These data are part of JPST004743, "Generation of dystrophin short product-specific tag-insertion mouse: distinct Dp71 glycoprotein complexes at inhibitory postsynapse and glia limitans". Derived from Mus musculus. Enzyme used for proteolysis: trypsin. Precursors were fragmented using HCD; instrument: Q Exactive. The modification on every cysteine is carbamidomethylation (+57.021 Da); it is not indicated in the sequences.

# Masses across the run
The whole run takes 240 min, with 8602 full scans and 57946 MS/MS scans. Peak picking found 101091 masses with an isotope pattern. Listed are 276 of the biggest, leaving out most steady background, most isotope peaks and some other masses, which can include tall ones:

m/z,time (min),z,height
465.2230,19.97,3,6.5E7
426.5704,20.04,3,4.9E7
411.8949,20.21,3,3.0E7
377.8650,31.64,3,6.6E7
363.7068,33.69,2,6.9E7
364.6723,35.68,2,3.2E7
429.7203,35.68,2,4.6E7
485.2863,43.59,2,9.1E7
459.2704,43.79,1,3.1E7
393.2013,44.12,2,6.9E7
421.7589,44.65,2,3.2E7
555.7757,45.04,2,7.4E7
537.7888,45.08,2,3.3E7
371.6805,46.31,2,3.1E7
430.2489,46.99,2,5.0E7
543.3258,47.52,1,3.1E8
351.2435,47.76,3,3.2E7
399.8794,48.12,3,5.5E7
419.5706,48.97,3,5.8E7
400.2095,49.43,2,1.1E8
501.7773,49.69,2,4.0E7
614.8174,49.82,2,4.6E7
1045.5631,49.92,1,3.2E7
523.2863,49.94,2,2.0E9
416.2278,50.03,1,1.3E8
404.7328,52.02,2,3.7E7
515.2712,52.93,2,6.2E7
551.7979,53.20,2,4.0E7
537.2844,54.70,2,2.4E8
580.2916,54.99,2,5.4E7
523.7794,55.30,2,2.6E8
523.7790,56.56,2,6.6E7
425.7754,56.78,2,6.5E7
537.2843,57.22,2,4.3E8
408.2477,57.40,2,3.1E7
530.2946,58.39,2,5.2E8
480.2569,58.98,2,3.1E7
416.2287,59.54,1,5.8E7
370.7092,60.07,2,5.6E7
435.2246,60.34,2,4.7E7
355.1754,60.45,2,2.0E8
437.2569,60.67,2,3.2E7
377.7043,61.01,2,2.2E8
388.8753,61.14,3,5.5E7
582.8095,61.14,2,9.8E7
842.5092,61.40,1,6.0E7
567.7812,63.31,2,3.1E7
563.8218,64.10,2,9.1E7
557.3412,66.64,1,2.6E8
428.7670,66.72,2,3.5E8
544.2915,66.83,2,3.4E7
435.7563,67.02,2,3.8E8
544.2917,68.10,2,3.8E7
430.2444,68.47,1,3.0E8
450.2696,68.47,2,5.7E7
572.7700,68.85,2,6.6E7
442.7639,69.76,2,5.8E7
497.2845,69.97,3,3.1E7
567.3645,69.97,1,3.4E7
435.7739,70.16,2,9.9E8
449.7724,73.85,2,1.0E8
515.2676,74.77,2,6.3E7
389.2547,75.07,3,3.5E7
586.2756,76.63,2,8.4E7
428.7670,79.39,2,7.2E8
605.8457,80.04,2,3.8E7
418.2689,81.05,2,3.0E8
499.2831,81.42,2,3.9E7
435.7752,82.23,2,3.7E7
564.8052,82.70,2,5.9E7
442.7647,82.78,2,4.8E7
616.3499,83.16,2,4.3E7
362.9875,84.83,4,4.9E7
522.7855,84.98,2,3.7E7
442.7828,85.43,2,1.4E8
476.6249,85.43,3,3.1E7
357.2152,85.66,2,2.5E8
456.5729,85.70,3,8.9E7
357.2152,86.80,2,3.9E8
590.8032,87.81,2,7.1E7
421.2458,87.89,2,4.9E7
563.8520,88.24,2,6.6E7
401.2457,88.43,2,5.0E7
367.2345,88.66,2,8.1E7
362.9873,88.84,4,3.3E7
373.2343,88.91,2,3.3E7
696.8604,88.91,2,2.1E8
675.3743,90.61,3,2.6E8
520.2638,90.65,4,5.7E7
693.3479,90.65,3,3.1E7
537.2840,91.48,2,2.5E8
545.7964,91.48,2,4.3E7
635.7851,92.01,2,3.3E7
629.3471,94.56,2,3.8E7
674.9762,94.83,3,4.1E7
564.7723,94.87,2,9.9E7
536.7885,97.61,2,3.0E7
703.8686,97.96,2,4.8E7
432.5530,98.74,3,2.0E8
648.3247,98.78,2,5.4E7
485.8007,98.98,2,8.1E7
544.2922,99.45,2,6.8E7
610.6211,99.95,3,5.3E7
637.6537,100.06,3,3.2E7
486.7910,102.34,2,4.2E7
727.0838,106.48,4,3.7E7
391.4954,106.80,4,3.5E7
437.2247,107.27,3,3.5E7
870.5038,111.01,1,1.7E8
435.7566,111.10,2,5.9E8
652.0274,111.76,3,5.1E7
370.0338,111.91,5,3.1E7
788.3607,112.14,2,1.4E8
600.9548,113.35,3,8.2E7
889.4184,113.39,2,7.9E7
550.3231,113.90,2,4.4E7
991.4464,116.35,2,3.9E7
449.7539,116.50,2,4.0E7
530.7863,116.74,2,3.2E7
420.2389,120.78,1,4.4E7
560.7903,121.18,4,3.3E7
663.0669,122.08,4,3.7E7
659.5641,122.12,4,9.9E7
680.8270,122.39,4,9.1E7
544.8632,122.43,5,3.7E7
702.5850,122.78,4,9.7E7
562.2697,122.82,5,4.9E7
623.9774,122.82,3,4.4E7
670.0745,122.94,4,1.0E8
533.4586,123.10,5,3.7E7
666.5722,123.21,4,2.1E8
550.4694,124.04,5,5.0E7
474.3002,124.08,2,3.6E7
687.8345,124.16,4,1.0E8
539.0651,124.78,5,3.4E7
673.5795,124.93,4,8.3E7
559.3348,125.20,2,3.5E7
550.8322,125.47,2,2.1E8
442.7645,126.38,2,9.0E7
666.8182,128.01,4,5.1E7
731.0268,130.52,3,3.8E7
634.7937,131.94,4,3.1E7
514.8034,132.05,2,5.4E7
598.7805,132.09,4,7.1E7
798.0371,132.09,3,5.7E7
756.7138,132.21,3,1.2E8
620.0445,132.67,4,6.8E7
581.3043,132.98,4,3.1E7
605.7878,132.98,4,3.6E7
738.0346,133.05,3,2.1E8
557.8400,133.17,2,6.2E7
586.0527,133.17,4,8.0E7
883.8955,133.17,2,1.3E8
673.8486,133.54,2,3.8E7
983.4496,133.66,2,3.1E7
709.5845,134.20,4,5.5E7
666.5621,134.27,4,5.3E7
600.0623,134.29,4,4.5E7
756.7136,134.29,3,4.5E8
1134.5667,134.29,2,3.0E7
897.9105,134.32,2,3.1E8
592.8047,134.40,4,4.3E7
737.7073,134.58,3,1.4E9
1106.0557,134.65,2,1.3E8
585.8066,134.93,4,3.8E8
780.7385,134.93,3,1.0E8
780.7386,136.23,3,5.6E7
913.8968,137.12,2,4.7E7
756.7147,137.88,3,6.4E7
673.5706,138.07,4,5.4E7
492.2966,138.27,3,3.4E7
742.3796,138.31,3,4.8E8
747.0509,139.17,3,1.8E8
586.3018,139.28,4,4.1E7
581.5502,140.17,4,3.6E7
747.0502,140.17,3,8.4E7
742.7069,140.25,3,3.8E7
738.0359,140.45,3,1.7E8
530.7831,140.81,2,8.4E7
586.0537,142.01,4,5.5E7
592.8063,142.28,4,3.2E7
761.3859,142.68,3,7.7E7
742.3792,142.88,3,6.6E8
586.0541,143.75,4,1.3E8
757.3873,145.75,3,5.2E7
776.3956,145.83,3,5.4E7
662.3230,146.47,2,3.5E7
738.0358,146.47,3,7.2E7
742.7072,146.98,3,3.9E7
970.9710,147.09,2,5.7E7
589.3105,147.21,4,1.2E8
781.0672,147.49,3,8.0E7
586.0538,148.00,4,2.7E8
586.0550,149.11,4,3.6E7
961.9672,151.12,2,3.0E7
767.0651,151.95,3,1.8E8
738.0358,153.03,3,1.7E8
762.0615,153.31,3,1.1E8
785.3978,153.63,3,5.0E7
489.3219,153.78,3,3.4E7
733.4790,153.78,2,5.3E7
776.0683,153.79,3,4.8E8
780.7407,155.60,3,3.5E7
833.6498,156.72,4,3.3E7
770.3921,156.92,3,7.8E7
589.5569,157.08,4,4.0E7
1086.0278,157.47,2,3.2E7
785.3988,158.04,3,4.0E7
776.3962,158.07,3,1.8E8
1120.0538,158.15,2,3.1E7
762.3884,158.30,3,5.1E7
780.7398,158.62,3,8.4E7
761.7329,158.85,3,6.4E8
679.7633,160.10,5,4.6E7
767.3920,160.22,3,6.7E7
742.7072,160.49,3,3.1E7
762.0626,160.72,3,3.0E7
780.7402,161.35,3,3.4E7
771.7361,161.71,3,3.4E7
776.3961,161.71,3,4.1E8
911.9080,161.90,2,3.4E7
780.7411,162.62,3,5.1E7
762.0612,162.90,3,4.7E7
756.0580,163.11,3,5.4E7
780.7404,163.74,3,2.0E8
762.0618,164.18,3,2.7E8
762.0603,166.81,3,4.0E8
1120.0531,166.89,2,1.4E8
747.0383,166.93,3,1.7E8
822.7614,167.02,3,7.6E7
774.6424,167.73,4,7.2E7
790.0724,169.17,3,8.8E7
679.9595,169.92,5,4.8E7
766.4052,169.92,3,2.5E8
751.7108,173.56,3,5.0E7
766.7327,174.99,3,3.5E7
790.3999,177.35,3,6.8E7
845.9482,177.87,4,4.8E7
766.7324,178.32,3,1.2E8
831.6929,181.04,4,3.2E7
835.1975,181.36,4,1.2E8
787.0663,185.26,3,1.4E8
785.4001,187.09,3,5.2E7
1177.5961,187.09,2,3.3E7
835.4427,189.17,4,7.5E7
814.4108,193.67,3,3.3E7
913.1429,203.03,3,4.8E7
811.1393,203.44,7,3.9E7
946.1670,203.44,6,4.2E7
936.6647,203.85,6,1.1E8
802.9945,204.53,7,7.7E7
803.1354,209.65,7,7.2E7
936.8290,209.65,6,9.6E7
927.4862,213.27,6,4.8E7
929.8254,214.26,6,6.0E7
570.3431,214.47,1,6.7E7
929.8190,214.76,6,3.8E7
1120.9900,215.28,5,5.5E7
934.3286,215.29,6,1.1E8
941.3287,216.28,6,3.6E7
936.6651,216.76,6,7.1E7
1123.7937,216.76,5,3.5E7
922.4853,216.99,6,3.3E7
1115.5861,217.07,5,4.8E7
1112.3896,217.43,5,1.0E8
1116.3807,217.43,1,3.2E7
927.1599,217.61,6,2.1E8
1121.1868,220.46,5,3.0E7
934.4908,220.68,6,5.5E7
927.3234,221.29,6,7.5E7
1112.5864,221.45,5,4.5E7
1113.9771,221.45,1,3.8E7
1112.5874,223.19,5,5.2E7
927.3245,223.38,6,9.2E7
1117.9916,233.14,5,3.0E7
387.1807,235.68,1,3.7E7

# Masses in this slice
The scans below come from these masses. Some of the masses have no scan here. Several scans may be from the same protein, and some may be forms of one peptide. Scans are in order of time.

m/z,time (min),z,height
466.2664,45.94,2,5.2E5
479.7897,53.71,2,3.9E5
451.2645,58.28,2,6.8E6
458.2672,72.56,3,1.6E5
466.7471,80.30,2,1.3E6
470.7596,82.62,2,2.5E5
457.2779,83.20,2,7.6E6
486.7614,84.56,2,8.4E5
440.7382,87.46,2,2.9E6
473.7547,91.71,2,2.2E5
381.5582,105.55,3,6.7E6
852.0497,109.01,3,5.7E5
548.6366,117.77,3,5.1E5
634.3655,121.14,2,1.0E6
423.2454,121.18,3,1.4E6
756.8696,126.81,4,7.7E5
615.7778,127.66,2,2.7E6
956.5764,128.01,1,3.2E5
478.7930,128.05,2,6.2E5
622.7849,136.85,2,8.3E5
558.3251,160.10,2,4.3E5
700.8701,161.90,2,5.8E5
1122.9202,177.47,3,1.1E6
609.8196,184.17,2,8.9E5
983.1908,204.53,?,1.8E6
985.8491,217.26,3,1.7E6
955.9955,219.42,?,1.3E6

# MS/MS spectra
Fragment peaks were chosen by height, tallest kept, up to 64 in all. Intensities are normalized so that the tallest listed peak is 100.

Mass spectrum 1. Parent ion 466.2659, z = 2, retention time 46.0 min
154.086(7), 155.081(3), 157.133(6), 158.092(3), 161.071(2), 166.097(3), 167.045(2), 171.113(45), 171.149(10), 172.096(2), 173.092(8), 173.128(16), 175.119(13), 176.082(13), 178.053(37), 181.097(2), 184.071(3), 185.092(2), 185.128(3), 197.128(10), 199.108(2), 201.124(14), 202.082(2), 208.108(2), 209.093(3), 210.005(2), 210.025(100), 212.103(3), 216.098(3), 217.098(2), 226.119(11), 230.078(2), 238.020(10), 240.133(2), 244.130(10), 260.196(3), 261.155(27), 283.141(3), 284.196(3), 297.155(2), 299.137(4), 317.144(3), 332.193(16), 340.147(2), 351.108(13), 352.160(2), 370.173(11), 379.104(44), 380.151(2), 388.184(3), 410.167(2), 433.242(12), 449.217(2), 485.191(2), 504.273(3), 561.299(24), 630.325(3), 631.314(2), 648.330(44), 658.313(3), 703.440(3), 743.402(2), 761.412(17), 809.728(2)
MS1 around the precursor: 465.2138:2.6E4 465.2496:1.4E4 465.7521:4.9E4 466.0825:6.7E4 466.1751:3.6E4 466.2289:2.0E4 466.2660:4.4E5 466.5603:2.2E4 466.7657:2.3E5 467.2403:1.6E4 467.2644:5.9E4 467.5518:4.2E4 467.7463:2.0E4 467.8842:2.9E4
Best hit: GILSGATANK
Match probability: 99%
Fragment annotation: {"b(2)": 171.11, "internal-SGA": 216.10, "y(2)-NH3": 244.13, "y(2)": 261.16, "b(3)": 284.20, "internal-SGAT": 317.14, "y(3)": 332.19, "y(4)": 433.24, "y(5)": 504.27, "y(6)": 561.30, "y(7)-H2O": 630.33, "y(7)": 648.33, "y(8)-H2O": 743.40, "y(8)": 761.41}

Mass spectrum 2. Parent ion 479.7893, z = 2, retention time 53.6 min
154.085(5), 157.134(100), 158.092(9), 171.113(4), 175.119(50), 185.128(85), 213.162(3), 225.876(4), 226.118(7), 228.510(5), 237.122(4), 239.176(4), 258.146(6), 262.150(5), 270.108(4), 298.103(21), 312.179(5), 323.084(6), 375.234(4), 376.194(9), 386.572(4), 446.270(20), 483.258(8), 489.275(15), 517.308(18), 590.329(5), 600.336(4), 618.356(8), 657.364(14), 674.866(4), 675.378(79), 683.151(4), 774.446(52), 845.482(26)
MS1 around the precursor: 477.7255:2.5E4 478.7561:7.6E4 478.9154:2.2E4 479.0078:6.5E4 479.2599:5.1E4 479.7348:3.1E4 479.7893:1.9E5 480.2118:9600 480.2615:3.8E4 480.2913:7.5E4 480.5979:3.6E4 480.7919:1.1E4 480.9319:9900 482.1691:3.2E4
Best hit: IAVGTAATVR
Match probability: 99%
Fragment annotation: {"a(2)": 157.13, "y(1)-NH3": 158.09, "internal-AV": 171.11, "y(1)": 175.12, "b(2)": 185.13, "internal-VGT": 258.15, "y(3)": 375.23, "y(4)": 446.27, "y(5)": 517.31, "y(6)": 618.36, "y(7)-H2O": 657.36, "y(7)": 675.38, "y(8)": 774.45, "y(9)": 845.48}

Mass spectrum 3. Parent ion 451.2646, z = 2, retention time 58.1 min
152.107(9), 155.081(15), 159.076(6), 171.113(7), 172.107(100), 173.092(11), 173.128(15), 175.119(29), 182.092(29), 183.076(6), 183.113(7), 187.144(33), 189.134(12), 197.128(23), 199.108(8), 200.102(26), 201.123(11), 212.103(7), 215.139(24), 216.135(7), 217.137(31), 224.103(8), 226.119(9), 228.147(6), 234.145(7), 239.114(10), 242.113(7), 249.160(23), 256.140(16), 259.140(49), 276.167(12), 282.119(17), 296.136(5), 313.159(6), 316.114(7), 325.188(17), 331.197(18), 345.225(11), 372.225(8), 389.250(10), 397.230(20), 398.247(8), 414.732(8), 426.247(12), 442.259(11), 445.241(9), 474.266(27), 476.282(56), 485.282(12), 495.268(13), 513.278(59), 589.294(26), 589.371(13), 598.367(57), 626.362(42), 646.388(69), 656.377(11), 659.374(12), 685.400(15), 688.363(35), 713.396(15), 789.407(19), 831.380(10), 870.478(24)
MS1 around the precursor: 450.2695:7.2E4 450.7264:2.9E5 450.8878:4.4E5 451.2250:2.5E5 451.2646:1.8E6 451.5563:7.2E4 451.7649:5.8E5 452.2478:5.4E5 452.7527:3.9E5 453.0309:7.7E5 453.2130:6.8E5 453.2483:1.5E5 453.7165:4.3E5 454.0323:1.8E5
Best hit: [+27.9949]-ARGLSLTR
Match probability: 90%
Fragment annotation: {"y(1)": 175.12, "a(2)": 228.15, "b(2)-NH3": 239.11, "b(2)": 256.14, "y(2)-NH3": 259.14, "y(2)": 276.17, "b(3)-NH3": 296.14, "b(3)": 313.16, "y(3)-NH3": 372.23, "y(3)": 389.25, "b(4)": 426.25, "prec-H2O++": 442.26, "y(4)": 476.28, "a(5)": 485.28, "b(5)-H2O": 495.27, "b(5)": 513.28, "y(5)": 589.37, "a(6)": 598.37, "b(6)": 626.36, "y(6)": 646.39}

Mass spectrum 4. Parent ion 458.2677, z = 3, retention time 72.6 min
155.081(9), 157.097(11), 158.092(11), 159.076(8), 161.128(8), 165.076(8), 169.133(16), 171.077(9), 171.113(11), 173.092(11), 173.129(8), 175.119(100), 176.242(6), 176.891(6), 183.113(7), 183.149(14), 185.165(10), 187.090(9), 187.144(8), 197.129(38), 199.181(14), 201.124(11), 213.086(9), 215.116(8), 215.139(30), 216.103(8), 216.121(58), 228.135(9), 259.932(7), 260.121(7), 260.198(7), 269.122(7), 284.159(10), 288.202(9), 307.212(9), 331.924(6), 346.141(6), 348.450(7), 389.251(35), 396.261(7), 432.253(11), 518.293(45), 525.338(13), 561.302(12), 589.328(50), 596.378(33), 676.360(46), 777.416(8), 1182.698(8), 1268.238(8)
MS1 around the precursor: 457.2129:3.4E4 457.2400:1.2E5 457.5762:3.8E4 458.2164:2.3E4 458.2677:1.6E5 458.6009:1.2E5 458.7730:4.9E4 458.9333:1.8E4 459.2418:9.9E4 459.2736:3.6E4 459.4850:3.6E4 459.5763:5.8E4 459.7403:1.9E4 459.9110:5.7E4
Best hit: KPVSLATSAETLR
Match probability: 99%
Fragment annotation: {"internal-AT-H2O": 155.08, "y(1)-NH3": 158.09, "internal-SA": 159.08, "internal-PV-CO": 169.13, "internal-AT": 173.09, "internal-SL-CO": 173.13, "y(1)": 175.12, "internal-SL-H2O": 183.11, "internal-TL-CO": 187.14, "internal-PV": 197.13, "internal-SL": 201.12, "internal-TL": 215.14, "internal-PVS": 284.16, "y(2)": 288.20, "b(3)-H2O": 307.21, "y(3)": 389.25, "y(4)": 518.29, "b(5)": 525.34, "y(5)": 589.33, "b(6)": 596.38, "y(6)": 676.36, "y(7)": 777.42}

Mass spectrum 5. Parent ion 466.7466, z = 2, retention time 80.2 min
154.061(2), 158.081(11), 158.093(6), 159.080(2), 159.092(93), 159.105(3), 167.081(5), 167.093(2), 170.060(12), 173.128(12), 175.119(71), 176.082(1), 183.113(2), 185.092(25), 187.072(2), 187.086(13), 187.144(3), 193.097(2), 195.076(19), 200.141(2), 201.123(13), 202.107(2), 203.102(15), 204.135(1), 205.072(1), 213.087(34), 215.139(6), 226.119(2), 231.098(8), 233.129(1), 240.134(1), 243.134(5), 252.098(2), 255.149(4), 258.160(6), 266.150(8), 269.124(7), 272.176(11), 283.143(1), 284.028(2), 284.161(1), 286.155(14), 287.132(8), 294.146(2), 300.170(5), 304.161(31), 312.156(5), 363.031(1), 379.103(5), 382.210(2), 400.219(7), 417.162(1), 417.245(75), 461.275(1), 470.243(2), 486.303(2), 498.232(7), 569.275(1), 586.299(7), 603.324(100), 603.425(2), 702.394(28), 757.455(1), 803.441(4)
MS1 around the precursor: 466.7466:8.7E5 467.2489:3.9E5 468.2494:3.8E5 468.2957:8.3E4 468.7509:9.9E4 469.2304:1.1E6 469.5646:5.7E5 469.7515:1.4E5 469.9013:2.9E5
Best hit: ETVWLER
Match probability: 99%
Fragment annotation: {"y(1)-NH3": 158.09, "W immonium": 159.09, "internal-TV-CO": 173.13, "y(1)": 175.12, "internal-TV-H2O": 183.11, "internal-TV": 201.12, "a(2)": 203.10, "b(2)-H2O": 213.09, "internal-LE-CO": 215.14, "b(2)": 231.10, "internal-LE": 243.13, "internal-WL-CO": 272.18, "y(2)-H2O": 286.16, "y(2)-NH3": 287.13, "internal-WL": 300.17, "y(2)": 304.16, "b(3)-H2O": 312.16, "y(3)-NH3": 400.22, "y(3)": 417.25, "b(4)-H2O": 498.23, "y(4)-NH3": 586.30, "y(4)": 603.32, "y(5)": 702.39, "y(6)": 803.44}

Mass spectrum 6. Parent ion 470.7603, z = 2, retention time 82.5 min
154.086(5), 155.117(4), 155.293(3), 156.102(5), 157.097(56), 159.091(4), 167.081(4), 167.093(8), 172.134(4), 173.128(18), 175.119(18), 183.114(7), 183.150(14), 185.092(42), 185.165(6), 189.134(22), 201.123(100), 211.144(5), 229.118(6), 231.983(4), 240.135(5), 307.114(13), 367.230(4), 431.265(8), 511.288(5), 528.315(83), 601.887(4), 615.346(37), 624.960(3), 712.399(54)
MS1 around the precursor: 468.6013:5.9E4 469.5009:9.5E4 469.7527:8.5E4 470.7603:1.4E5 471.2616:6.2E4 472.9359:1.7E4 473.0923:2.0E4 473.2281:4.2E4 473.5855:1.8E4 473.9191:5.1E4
Best hit: DLPSPIE[+14.0157]R
Match probability: 60%
Next best: DLPSPIER[+14.0157] - 30%
Fragment annotation (top candidate): {"internal-PS-CO": 157.10, "internal-PS-H2O": 167.08, "y(1)": 175.12, "internal-LP-CO": 183.15, "internal-PS": 185.09, "a(2)": 201.12, "internal-LP": 211.14, "b(2)": 229.12, "y(3)": 431.27, "y(4)-NH3": 511.29, "y(4)": 528.32, "y(5)": 615.35, "y(6)": 712.40}

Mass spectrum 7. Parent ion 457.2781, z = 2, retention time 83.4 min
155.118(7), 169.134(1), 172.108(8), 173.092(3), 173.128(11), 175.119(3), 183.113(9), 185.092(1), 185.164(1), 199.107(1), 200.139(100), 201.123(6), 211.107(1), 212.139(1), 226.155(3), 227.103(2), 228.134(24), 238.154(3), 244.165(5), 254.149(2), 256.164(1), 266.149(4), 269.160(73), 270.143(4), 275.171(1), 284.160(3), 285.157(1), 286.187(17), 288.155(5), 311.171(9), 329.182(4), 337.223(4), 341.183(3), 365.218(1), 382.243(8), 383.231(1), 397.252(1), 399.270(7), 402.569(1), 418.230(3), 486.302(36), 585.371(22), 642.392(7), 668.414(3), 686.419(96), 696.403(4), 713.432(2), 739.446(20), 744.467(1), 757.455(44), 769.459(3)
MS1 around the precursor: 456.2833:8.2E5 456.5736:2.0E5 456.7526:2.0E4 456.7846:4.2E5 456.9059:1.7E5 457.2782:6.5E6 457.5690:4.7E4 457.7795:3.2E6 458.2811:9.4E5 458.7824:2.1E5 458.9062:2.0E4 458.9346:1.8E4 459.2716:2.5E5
Best hit: LSQVTLPR
Match probability: 95%
Fragment annotation: {"a(2)": 173.13, "y(1)": 175.12, "b(2)-H2O": 183.11, "b(2)": 201.12, "b(3)-H2O": 311.17, "b(3)": 329.18, "y(4)": 486.30, "y(5)": 585.37, "y(6)-NH3": 696.40, "y(6)": 713.43}

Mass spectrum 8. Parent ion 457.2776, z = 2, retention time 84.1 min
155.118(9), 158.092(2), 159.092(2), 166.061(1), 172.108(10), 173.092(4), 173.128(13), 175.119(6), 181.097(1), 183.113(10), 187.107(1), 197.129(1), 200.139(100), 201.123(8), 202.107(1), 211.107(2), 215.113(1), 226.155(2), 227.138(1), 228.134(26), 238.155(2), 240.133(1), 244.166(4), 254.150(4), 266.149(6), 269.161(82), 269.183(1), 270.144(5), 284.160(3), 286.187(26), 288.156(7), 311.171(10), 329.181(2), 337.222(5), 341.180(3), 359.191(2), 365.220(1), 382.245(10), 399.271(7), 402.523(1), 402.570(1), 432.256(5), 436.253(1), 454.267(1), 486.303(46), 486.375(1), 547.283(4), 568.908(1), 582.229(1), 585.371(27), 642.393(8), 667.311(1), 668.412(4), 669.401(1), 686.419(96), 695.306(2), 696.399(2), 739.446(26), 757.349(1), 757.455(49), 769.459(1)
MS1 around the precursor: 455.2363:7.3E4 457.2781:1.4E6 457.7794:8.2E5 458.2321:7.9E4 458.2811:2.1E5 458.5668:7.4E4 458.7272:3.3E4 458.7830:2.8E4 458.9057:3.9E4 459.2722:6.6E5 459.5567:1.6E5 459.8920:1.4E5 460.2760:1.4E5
The same precursor as scan 7. Recurring here: that scan's b(2), b(3), y(1), y(4) and y(5).
Best hit: LSQVTLPR
Match probability: 95%
Fragment annotation: {"y(1)-NH3": 158.09, "a(2)": 173.13, "y(1)": 175.12, "b(2)-H2O": 183.11, "b(2)": 201.12, "b(3)-H2O": 311.17, "b(3)": 329.18, "y(4)": 486.30, "y(5)": 585.37, "y(6)-NH3": 696.40}

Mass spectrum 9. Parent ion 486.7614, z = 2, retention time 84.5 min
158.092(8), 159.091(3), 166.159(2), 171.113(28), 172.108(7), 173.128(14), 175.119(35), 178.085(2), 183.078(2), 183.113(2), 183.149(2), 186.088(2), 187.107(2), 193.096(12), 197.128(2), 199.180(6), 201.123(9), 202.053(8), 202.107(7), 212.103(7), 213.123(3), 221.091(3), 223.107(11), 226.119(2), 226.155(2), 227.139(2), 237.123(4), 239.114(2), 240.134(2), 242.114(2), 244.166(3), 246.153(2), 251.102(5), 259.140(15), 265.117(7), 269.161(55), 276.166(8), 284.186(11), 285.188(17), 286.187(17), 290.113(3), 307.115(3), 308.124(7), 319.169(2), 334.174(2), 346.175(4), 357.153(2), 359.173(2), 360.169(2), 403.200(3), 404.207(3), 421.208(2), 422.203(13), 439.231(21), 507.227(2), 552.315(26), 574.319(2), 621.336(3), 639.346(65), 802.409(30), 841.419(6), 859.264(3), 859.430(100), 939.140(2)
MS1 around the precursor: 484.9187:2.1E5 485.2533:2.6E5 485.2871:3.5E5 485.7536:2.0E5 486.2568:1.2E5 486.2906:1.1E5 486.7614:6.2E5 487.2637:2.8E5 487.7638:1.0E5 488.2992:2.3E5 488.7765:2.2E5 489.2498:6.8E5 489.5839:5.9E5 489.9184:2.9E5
Best hit: IGYSLYTR
Match probability: 99%
Fragment annotation: {"y(1)-NH3": 158.09, "b(2)": 171.11, "internal-SL-CO": 173.13, "y(1)": 175.12, "internal-SL-H2O": 183.11, "internal-GY-CO": 193.10, "internal-SL": 201.12, "internal-GY": 221.09, "internal-YS-CO": 223.11, "internal-YT-CO": 237.12, "internal-YS": 251.10, "y(2)-NH3": 259.14, "internal-YT": 265.12, "y(2)": 276.17, "internal-GYS-H2O": 290.11, "internal-GYS": 308.12, "b(3)": 334.17, "b(4)-H2O": 403.20, "b(4)": 421.21, "y(3)-NH3": 422.20, "y(3)": 439.23, "y(4)": 552.32, "y(5)-H2O": 621.34, "y(5)": 639.35, "y(6)": 802.41, "y(7)-H2O": 841.42, "y(7)": 859.43}

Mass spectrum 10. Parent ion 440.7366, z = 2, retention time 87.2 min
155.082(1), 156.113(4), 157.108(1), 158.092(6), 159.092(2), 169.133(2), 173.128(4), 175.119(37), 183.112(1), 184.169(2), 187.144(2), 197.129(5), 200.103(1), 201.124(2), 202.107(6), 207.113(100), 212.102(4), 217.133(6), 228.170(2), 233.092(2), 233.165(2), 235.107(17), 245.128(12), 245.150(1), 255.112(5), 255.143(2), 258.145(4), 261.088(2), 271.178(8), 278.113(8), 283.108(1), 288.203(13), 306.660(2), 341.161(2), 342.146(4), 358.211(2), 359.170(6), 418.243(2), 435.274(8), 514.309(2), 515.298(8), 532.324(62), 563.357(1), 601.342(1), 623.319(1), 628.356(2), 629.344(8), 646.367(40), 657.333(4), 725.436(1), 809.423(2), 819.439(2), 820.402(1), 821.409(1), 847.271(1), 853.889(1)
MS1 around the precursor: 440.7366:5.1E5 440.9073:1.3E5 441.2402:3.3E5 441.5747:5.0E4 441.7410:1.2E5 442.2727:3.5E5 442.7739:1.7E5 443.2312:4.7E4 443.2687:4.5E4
Best hit: AYNPFLR
Match probability: 99%
Fragment annotation: {"y(1)-H2O": 157.11, "y(1)-NH3": 158.09, "y(1)": 175.12, "a(2)": 207.11, "internal-NP": 212.10, "internal-PF-CO": 217.13, "b(2)": 235.11, "internal-PF": 245.13, "y(2)-NH3": 271.18, "internal-YN": 278.11, "y(2)": 288.20, "internal-PFL": 358.21, "internal-NPF": 359.17, "y(3)-NH3": 418.24, "y(3)": 435.27, "y(4)-H2O": 514.31, "y(4)-NH3": 515.30, "y(4)": 532.32, "y(5)-NH3": 629.34, "y(5)": 646.37, "y(6)": 809.42}

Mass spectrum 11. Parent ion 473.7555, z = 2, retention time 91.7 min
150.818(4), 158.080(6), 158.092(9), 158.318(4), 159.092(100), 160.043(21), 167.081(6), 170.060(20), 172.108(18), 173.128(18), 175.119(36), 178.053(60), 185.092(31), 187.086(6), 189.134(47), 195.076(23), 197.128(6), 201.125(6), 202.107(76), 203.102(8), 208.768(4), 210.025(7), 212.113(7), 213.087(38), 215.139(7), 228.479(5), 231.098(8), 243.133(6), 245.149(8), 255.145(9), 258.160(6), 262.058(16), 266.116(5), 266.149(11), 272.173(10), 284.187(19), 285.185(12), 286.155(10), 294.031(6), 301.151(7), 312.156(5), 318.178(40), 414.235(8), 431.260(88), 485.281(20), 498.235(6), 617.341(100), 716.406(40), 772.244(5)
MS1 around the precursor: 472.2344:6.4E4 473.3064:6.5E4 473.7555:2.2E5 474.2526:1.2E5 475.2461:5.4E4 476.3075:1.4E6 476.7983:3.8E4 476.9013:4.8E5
Relative to scan 5, the neutral mass is about 14.02 Da heavier. Shared peaks include that scan's b(2) and y(1). Moved by the same mass: that scan's y(2) to 318.18, y(3) to 431.26, y(4) to 617.34, y(5) to 716.41.
Best hit: ETVWLE[+14.0157]R
Match probability: 55%
Next best: ETVWLER[+14.0157] - 35%
Fragment annotation (top candidate): {"y(1)-NH3": 158.09, "W immonium": 159.09, "internal-TV-CO": 173.13, "y(1)": 175.12, "internal-TV": 201.13, "a(2)": 203.10, "b(2)-H2O": 213.09, "b(2)": 231.10, "internal-VW-CO": 258.16, "internal-VW": 286.16, "y(2)-NH3": 301.15, "b(3)-H2O": 312.16, "y(2)": 318.18, "y(3)-NH3": 414.24, "y(3)": 431.26, "b(4)-H2O": 498.24, "y(4)": 617.34, "y(5)": 716.41}

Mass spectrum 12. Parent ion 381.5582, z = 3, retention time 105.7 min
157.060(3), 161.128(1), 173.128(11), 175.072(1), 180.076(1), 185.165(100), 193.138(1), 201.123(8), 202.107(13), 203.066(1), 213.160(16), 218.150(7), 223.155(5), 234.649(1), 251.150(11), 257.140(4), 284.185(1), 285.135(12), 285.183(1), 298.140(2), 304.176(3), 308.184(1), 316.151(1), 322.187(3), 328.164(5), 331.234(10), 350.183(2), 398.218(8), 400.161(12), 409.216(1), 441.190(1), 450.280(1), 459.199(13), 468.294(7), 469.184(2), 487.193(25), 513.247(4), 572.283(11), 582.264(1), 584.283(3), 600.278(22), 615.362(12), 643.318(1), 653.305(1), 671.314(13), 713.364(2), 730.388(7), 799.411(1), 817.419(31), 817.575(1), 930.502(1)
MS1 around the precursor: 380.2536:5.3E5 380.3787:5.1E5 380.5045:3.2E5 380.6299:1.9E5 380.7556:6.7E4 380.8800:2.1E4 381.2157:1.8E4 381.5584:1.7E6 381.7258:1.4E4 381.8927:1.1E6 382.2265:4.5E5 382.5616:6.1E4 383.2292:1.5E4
Best hit: IVISDFHLAK
Match probability: 99%
Fragment annotation: {"internal-SD-CO": 175.07, "a(2)": 185.17, "y(2)-NH3": 201.12, "internal-SD": 203.07, "b(2)": 213.16, "y(2)": 218.15, "internal-HL-CO": 223.16, "y(4)++": 234.65, "internal-HL": 251.15, "internal-FH-CO": 257.14, "internal-FH": 285.14, "internal-ISD-H2O": 298.14, "y(5)++": 308.18, "internal-ISD": 316.15, "internal-HLA": 322.19, "y(3)": 331.23, "internal-FHL": 398.22, "internal-DFH": 400.16, "y(7)++": 409.22, "y(4)-H2O": 450.28, "y(4)": 468.29, "internal-SDFH": 487.19, "internal-DFHL": 513.25, "y(5)": 615.36, "y(6)-NH3": 713.36, "y(6)": 730.39, "y(7)-H2O": 799.41, "y(7)": 817.42, "y(8)": 930.50}

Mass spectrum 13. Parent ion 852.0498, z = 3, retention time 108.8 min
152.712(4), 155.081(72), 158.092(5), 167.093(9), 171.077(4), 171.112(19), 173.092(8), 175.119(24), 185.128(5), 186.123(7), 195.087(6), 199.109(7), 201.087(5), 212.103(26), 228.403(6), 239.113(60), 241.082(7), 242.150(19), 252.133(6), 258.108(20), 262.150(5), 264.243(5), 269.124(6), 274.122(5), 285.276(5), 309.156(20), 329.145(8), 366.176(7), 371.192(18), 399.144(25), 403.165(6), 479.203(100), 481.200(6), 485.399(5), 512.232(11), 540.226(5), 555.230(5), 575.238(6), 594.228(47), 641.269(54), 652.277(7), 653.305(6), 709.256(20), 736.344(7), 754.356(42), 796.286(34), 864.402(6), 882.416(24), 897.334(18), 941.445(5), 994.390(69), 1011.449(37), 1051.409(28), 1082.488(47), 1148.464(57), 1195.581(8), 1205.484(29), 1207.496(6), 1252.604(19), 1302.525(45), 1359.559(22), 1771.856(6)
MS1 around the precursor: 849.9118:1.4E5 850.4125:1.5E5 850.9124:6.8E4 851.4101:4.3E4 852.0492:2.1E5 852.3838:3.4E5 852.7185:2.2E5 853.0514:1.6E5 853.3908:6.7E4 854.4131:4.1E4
Best hit: THCLELQEALGPGPGPTSDDGCSR
Match probability: 99%
Fragment annotation: {"internal-GP": 155.08, "y(1)-NH3": 158.09, "internal-LG": 171.11, "internal-EA-CO": 173.09, "y(1)": 175.12, "internal-AL": 185.13, "internal-PT": 199.11, "internal-EA": 201.09, "internal-GPG": 212.10, "b(2)": 239.11, "internal-LQ": 242.15, "internal-PGP": 252.13, "internal-QE": 258.11, "y(2)": 262.15, "internal-CL": 274.12, "internal-GPGP": 309.16, "internal-QEA": 329.15, "internal-ELQ": 371.19, "b(3)": 399.14, "internal-CLE": 403.17, "y(4)": 479.20, "b(4)": 512.23, "internal-HCLE": 540.23, "y(5)": 594.23, "b(5)": 641.27, "y(6)": 709.26, "b(6)-H2O": 736.34, "b(6)": 754.36, "y(7)": 796.29, "b(7)-H2O": 864.40, "b(7)": 882.42, "y(8)": 897.33, "y(9)": 994.39, "b(8)": 1011.45, "y(10)": 1051.41, "b(9)": 1082.49, "y(11)": 1148.46, "b(10)": 1195.58, "y(12)": 1205.48, "b(11)": 1252.60, "y(13)": 1302.53, "y(14)": 1359.56}

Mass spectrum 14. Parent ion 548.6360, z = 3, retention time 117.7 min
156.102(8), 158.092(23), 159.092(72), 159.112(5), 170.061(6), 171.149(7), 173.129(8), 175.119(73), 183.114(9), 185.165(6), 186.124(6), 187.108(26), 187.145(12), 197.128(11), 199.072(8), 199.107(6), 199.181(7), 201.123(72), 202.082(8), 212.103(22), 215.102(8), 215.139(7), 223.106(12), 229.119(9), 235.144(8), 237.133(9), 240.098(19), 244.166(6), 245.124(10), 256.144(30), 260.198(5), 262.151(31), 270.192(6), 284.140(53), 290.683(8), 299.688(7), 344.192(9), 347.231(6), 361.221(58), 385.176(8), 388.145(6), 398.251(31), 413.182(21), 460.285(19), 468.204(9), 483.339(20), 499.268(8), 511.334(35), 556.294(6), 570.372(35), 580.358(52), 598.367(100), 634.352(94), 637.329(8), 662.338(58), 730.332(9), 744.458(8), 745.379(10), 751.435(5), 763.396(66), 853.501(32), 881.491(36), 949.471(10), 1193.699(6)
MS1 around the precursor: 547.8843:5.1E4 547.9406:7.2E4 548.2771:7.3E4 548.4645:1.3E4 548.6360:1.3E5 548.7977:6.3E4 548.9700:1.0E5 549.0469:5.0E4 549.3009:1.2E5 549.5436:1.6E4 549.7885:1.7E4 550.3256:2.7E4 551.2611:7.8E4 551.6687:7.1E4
Best hit: RLQLSPWESSVVSR
Match probability: 99%
Fragment annotation: {"y(1)-NH3": 158.09, "W immonium": 159.09, "internal-SV-CO": 159.11, "internal-LS-CO": 173.13, "y(1)": 175.12, "internal-LS-H2O": 183.11, "internal-SV": 187.11, "internal-LS": 201.12, "y(2)-NH3": 245.12, "internal-PW-CO": 256.14, "y(2)": 262.15, "b(2)": 270.19, "internal-PW": 284.14, "b(5)-H2O++": 290.68, "b(5)++": 299.69, "y(3)-NH3": 344.19, "y(3)": 361.22, "b(3)": 398.25, "internal-PWE": 413.18, "y(4)": 460.29, "a(4)": 483.34, "b(4)": 511.33, "a(5)": 570.37, "b(5)-H2O": 580.36, "b(5)": 598.37, "y(6)": 634.35, "y(7)-H2O": 745.38, "y(7)": 763.40, "a(7)": 853.50, "b(7)": 881.49, "y(8)": 949.47}

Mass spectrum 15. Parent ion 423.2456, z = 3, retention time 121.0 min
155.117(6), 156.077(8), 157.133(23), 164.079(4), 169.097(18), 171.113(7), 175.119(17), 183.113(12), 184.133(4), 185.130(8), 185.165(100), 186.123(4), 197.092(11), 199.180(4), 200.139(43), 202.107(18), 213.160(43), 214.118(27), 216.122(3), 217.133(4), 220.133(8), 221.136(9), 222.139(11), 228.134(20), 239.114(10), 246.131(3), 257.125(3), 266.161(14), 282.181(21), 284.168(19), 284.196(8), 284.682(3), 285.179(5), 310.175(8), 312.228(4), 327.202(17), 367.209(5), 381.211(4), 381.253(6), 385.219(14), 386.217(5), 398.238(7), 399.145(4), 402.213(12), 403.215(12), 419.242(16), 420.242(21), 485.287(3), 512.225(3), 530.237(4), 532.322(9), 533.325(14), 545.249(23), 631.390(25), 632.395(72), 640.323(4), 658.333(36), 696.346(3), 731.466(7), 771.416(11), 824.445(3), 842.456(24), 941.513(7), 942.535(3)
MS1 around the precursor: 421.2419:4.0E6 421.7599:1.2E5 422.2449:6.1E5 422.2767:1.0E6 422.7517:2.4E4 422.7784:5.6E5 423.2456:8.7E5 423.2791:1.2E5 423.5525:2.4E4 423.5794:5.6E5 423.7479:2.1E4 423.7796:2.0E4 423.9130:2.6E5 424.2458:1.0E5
Best hit: VNLVAILCTHK
Match probability: 99%
Fragment annotation: {"a(2)": 186.12, "b(2)-NH3": 197.09, "b(2)": 214.12, "y(2)-H2O": 266.16, "y(2)": 284.17, "internal-LVA": 284.20, "b(3)-NH3": 310.18, "b(3)": 327.20, "y(3)-H2O": 367.21, "y(3)": 385.22, "internal-NLVA": 398.24, "internal-CTH": 399.15, "internal-LCTH": 512.23, "y(4)": 545.25, "y(5)-H2O": 640.32, "y(5)": 658.33, "y(6)": 771.42, "y(7)-H2O": 824.45, "y(7)": 842.46, "y(8)": 941.51}

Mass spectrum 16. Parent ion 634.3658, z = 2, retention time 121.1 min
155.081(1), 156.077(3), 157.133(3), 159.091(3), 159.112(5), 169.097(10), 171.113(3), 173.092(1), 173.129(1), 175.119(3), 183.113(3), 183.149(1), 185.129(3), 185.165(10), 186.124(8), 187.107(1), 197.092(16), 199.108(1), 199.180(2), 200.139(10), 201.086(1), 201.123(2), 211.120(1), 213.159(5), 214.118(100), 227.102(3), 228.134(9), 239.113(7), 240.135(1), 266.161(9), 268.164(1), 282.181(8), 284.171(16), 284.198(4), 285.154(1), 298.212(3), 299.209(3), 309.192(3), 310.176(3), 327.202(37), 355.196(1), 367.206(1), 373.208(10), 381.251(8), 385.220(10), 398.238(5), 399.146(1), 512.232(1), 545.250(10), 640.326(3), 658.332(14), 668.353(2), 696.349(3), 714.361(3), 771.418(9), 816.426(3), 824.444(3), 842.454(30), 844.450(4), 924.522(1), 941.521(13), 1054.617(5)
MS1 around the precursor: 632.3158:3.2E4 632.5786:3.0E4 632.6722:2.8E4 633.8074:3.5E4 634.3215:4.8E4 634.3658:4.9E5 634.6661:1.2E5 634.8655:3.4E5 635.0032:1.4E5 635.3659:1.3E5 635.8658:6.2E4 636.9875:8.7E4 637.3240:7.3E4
Same neutral mass as scan 15, in a different charge state and at about the same time. Shared peaks include that scan's b(3), y(2), y(3), y(4), y(5), y(6), y(7) and y(8).
Best hit: VNLVAILCTHK
Match probability: 99%
Fragment annotation: {"internal-AI-CO": 157.13, "internal-VA": 171.11, "internal-AI": 185.13, "internal-LV-CO": 185.17, "a(2)": 186.12, "b(2)-NH3": 197.09, "internal-NL-CO": 200.14, "internal-TH-CO": 211.12, "internal-LV": 213.16, "b(2)": 214.12, "internal-NL": 228.13, "internal-TH": 239.11, "y(2)-H2O": 266.16, "y(2)": 284.17, "internal-LVA": 284.20, "internal-AIL": 298.21, "a(3)": 299.21, "b(3)-H2O": 309.19, "b(3)-NH3": 310.18, "b(3)": 327.20, "y(3)-H2O": 367.21, "y(3)": 385.22, "internal-NLVA": 398.24, "internal-CTH": 399.15, "internal-LCTH": 512.23, "y(4)": 545.25, "y(5)-H2O": 640.33, "y(5)": 658.33, "y(6)": 771.42, "y(7)-H2O": 824.44, "y(7)": 842.45, "y(8)": 941.52, "y(9)": 1054.62}

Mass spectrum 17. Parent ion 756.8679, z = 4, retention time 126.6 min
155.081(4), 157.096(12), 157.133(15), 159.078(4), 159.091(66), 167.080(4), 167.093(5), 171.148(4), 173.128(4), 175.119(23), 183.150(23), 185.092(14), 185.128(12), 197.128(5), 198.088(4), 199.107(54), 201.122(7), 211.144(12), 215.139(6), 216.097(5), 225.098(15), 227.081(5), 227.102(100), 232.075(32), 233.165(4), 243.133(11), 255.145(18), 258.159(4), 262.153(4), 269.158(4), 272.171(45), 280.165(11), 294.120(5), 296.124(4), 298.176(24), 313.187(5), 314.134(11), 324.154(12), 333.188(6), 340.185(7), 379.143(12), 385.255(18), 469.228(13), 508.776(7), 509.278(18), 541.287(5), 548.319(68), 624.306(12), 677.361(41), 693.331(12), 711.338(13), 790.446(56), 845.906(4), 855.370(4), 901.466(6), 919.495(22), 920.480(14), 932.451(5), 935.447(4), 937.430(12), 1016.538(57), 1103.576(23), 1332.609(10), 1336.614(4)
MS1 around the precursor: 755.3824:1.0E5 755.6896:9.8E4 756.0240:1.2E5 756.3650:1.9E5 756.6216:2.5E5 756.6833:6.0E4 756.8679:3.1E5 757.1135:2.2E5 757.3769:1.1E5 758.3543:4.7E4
Best hit: ALQSHSSPECKEEPEPLSPELEYIPR selected as M+2
Match probability: 99%
Fragment annotation: {"internal-SP-CO": 157.10, "a(2)": 157.13, "internal-SP-H2O": 167.08, "internal-LS-CO": 173.13, "y(1)": 175.12, "internal-PL-CO": 183.15, "internal-SP": 185.09, "b(2)": 185.13, "internal-QS-H2O": 198.09, "internal-PE-CO": 199.11, "internal-LS": 201.12, "internal-PL": 211.14, "internal-EL-CO": 215.14, "internal-QS": 216.10, "internal-SH": 225.10, "internal-PE": 227.10, "internal-EL": 243.13, "y(2)-NH3": 255.15, "y(2)": 272.17, "internal-PLS-H2O": 280.17, "internal-SPE-H2O": 296.12, "internal-PLS": 298.18, "b(3)": 313.19, "internal-SPE": 314.13, "internal-PEP": 324.15, "internal-EPL": 340.19, "y(3)": 385.26, "b(9)++": 469.23, "y(8)++": 508.78, "y(8)++ 13C": 509.28, "y(4)": 548.32, "b(6)": 624.31, "y(5)": 677.36, "b(7)-H2O": 693.33, "b(7)": 711.34, "y(6)": 790.45, "b(15)++": 855.37, "y(7)-H2O": 901.47, "y(7)": 919.50, "b(9)": 937.43, "y(8)": 1016.54, "y(9)": 1103.58, "b(12)-H2O": 1336.61}

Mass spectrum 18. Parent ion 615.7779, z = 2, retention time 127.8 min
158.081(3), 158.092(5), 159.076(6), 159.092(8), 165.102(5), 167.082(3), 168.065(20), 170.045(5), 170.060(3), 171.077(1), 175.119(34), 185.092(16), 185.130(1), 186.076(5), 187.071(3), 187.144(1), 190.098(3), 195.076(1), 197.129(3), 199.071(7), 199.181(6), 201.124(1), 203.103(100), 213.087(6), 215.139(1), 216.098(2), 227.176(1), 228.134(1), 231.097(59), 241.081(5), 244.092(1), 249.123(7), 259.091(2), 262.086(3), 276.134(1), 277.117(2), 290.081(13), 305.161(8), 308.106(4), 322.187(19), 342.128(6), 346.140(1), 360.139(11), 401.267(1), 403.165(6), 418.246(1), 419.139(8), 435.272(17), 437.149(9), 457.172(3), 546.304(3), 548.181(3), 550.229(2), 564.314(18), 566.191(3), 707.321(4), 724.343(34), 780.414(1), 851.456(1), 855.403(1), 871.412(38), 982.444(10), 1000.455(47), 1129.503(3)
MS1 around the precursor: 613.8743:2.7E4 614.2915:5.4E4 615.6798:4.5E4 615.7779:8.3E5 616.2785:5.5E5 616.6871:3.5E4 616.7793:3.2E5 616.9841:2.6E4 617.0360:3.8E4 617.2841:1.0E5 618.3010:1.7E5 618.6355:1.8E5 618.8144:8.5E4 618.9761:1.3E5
Best hit: TEEFCEIFR
Match probability: 99%
Fragment annotation: {"y(1)-NH3": 158.09, "y(1)": 175.12, "a(2)": 203.10, "b(2)-H2O": 213.09, "b(2)": 231.10, "internal-EE-H2O": 241.08, "internal-EF-CO": 249.12, "internal-EE": 259.09, "internal-CE-CO": 262.09, "internal-EF": 277.12, "internal-CE": 290.08, "y(2)-NH3": 305.16, "internal-FC": 308.11, "y(2)": 322.19, "b(3)-H2O": 342.13, "b(3)": 360.14, "internal-CEI": 403.17, "y(3)-NH3": 418.25, "internal-EFC-H2O": 419.14, "y(3)": 435.27, "internal-EFC": 437.15, "y(4)-H2O": 546.30, "internal-FCEI": 550.23, "y(4)": 564.31, "internal-EEFC": 566.19, "y(5)-NH3": 707.32, "y(5)": 724.34, "y(6)": 871.41, "y(7)-H2O": 982.44, "y(7)": 1000.46, "y(8)": 1129.50}

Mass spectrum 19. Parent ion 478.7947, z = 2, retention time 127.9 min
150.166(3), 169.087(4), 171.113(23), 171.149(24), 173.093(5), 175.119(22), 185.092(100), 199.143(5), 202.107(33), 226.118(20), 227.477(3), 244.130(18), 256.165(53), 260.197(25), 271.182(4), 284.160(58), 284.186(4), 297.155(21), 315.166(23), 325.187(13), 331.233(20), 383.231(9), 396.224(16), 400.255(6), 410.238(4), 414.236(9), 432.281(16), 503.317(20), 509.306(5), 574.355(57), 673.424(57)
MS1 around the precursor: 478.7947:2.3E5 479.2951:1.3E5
Best hit: [+42.0106]-AAVVAATALK
Match probability: 99%
Fragment annotation: {"internal-AV": 171.11, "internal-VV-CO": 171.15, "internal-AT": 173.09, "b(2)": 185.09, "internal-VV": 199.14, "internal-AAT-H2O": 226.12, "internal-AAT": 244.13, "a(3)": 256.17, "y(2)": 260.20, "b(3)": 284.16, "internal-AATA": 315.17, "y(3)": 331.23, "b(4)": 383.23, "y(4)": 432.28, "y(5)": 503.32, "y(6)": 574.36, "y(7)": 673.42}

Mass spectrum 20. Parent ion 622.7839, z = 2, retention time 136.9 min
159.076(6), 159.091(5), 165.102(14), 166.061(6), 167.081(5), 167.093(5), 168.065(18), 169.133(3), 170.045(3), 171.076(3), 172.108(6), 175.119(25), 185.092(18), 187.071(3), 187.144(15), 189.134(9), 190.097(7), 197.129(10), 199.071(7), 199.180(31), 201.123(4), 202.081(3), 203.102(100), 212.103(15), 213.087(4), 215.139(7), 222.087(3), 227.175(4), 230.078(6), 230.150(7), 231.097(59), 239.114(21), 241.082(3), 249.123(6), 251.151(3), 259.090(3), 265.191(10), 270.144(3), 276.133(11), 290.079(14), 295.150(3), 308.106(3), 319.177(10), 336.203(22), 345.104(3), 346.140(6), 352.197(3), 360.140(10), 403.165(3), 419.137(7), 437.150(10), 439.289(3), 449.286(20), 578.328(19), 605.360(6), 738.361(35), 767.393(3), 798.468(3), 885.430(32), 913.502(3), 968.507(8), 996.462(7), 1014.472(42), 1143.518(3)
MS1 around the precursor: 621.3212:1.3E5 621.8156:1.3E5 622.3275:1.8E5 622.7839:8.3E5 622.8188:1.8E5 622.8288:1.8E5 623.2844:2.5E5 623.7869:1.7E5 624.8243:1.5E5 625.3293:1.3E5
Compared with scan 18, the neutral mass is about 14.01 Da heavier. The peaks in common include that scan's b(2) and b(3). Shifted by that mass: scan 18's y(1) to 189.13, y(2) to 336.20, y(3) to 449.29, y(4) to 578.33, y(5) to 738.36.
Best hit: TEEFCEIFR[+14.0157]
Match probability: 90%
Fragment annotation: {"y(1)-NH3": 172.11, "y(1)": 189.13, "a(2)": 203.10, "b(2)-H2O": 213.09, "b(2)": 231.10, "internal-EE-H2O": 241.08, "internal-EE": 259.09, "internal-CE": 290.08, "internal-FC": 308.11, "y(2)-NH3": 319.18, "y(2)": 336.20, "b(3)": 360.14, "internal-CEI": 403.17, "internal-EFC-H2O": 419.14, "internal-EFC": 437.15, "y(3)": 449.29, "y(4)": 578.33, "y(5)": 738.36, "y(6)": 885.43, "y(7)-H2O": 996.46, "y(7)": 1014.47, "y(8)": 1143.52}

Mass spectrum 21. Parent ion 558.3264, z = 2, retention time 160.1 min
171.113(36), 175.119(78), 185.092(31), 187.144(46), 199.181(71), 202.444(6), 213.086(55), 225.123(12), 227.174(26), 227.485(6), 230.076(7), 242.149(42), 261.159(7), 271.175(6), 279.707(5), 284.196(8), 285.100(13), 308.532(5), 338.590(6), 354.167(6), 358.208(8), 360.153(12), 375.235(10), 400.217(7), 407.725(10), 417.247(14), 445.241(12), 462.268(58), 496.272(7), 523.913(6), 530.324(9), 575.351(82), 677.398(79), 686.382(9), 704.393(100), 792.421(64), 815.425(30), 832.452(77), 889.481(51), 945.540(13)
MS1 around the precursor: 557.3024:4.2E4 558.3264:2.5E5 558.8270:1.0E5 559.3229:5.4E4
Best hit: GLLQELSSIR
Match probability: 99%
Fragment annotation: {"b(2)": 171.11, "y(1)": 175.12, "internal-LL-CO": 199.18, "internal-LL": 227.17, "internal-LQ": 242.15, "y(2)-NH3": 271.18, "b(3)": 284.20, "y(3)-NH3": 358.21, "y(3)": 375.24, "y(7)-H2O++": 407.73, "y(4)-NH3": 445.24, "y(4)": 462.27, "y(5)": 575.35, "y(6)-H2O": 686.38, "y(6)": 704.39, "y(7)-NH3": 815.43, "y(7)": 832.45, "y(8)": 945.54}

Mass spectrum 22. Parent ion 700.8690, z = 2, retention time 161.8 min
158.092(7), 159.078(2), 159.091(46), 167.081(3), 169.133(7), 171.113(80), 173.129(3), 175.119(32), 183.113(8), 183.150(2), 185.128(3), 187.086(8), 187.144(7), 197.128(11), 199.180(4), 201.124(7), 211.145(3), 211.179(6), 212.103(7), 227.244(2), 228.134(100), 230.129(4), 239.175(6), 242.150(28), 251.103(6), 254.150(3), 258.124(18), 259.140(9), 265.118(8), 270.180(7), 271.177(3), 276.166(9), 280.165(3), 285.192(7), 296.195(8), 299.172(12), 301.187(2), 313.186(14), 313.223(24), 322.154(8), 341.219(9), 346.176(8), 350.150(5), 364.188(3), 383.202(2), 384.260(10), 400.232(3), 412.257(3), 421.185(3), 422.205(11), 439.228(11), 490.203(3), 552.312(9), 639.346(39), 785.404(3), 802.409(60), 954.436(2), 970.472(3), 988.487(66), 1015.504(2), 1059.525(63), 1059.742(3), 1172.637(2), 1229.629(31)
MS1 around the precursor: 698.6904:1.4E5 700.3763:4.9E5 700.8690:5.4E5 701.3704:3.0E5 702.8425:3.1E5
Best hit: AVGLAWYSLYTR selected as M+1
Match probability: 90%
Fragment annotation: {"y(1)-NH3": 158.09, "W immonium": 159.09, "b(2)": 171.11, "internal-SL-CO": 173.13, "y(1)": 175.12, "internal-SL-H2O": 183.11, "internal-LA": 185.13, "internal-SL": 201.12, "b(3)": 228.13, "internal-AW-CO": 230.13, "internal-GLA": 242.15, "internal-YS": 251.10, "internal-AW": 258.12, "y(2)-NH3": 259.14, "internal-YT": 265.12, "internal-VGL": 270.18, "y(2)": 276.17, "a(4)": 313.22, "internal-WY-CO": 322.15, "b(4)": 341.22, "internal-YSL-H2O": 346.18, "internal-WY": 350.15, "internal-YSL": 364.19, "a(5)": 384.26, "b(5)": 412.26, "internal-AWY": 421.19, "y(3)-NH3": 422.21, "y(3)": 439.23, "y(4)": 552.31, "y(5)": 639.35, "y(6)": 802.41, "y(7)-H2O": 970.47, "y(7)": 988.49, "y(8)": 1059.53, "y(10)": 1229.63}

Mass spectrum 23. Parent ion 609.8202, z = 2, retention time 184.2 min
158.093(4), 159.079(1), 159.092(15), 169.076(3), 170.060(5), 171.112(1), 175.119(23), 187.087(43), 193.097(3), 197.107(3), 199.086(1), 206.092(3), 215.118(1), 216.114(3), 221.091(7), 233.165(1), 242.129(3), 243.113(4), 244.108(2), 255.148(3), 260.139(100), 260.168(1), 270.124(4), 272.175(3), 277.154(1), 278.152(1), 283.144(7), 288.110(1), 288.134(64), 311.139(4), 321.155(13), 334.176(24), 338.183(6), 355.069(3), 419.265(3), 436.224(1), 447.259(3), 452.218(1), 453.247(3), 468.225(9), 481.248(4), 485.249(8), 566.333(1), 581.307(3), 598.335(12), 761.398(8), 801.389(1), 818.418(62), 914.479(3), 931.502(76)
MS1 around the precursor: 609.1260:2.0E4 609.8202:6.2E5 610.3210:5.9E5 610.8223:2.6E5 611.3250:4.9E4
Best hit: TWLGYLFYR
Match probability: 99%
Fragment annotation: {"y(1)-NH3": 158.09, "W immonium": 159.09, "internal-LG": 171.11, "y(1)": 175.12, "internal-GY-CO": 193.10, "internal-GY": 221.09, "a(2)": 260.14, "b(2)-H2O": 270.12, "internal-YL": 277.15, "internal-FY-CO": 283.14, "b(2)": 288.13, "internal-FY": 311.14, "y(2)-NH3": 321.16, "internal-LGY": 334.18, "y(2)": 338.18, "internal-LGYL": 447.26, "y(3)-NH3": 468.23, "y(3)": 485.25, "y(4)-NH3": 581.31, "y(4)": 598.34, "y(5)": 761.40, "y(6)-NH3": 801.39, "y(6)": 818.42, "y(7)-NH3": 914.48, "y(7)": 931.50}

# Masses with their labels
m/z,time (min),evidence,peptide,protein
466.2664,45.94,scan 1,GILSGATANK,Pnkd
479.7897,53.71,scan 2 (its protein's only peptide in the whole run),IAVGTAATVR,GRK6 (rests on one peptide)
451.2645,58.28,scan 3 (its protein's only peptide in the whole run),[+27.9949]-ARGLSLTR,Mfsd3 (rests on one peptide)
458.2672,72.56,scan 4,KPVSLATSAETLR,Epb41l4b
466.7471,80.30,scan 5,ETVWLER,Map7
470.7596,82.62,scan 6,DLPSPIE[+14.0157]R (site uncertain),Ighg
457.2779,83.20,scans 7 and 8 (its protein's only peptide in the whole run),LSQVTLPR,Lrrc37a (rests on one peptide)
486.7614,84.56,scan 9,IGYSLYTR,a variant or close relative of Pnkd
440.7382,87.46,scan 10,AYNPFLR,Pnkd
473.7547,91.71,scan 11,ETVWLE[+14.0157]R (site uncertain),Map7
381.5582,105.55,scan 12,IVISDFHLAK,Camkv
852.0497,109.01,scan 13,THCLELQEALGPGPGPTSDDGCSR,Pnkd
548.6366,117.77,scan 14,RLQLSPWESSVVSR,Map7
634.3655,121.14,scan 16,VNLVAILCTHK,Pnkd
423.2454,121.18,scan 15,VNLVAILCTHK,Pnkd
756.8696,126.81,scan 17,ALQSHSSPECKEEPEPLSPELEYIPR selected as M+2,Pnkd
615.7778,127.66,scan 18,TEEFCEIFR,Camkv
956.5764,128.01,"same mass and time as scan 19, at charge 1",[+42.0106]-AAVVAATALK,Pnkd
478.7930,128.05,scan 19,[+42.0106]-AAVVAATALK,Pnkd
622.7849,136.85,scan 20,TEEFCEIFR[+14.0157],Camkv
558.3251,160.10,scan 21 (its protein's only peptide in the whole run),GLLQELSSIR,Htr3a (rests on one peptide)
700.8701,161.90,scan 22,AVGLAWYSLYTR selected as M+1,Pnkd
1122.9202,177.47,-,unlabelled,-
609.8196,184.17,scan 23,TWLGYLFYR,Pnkd
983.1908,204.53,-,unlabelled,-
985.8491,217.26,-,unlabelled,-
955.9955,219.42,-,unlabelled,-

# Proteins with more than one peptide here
- Scans 1, 9, 10, 13, 15, 16, 17, 19, 22 and 23: 9 peptides of Probable thioesterase PNKD (Pnkd, Q69ZP3) or of its close relatives.
- Scans 5, 11 and 14: 2 peptides of Ensconsin (Map7, O88735). These scans cover residues 85-91 and 215-228 of its 730 residues.
- Scans 12, 18 and 20: 2 peptides of CaM kinase-like vesicle-associated protein (Camkv, Q3UHL1). These scans cover residues 32-40 and 162-171 of its 512 residues.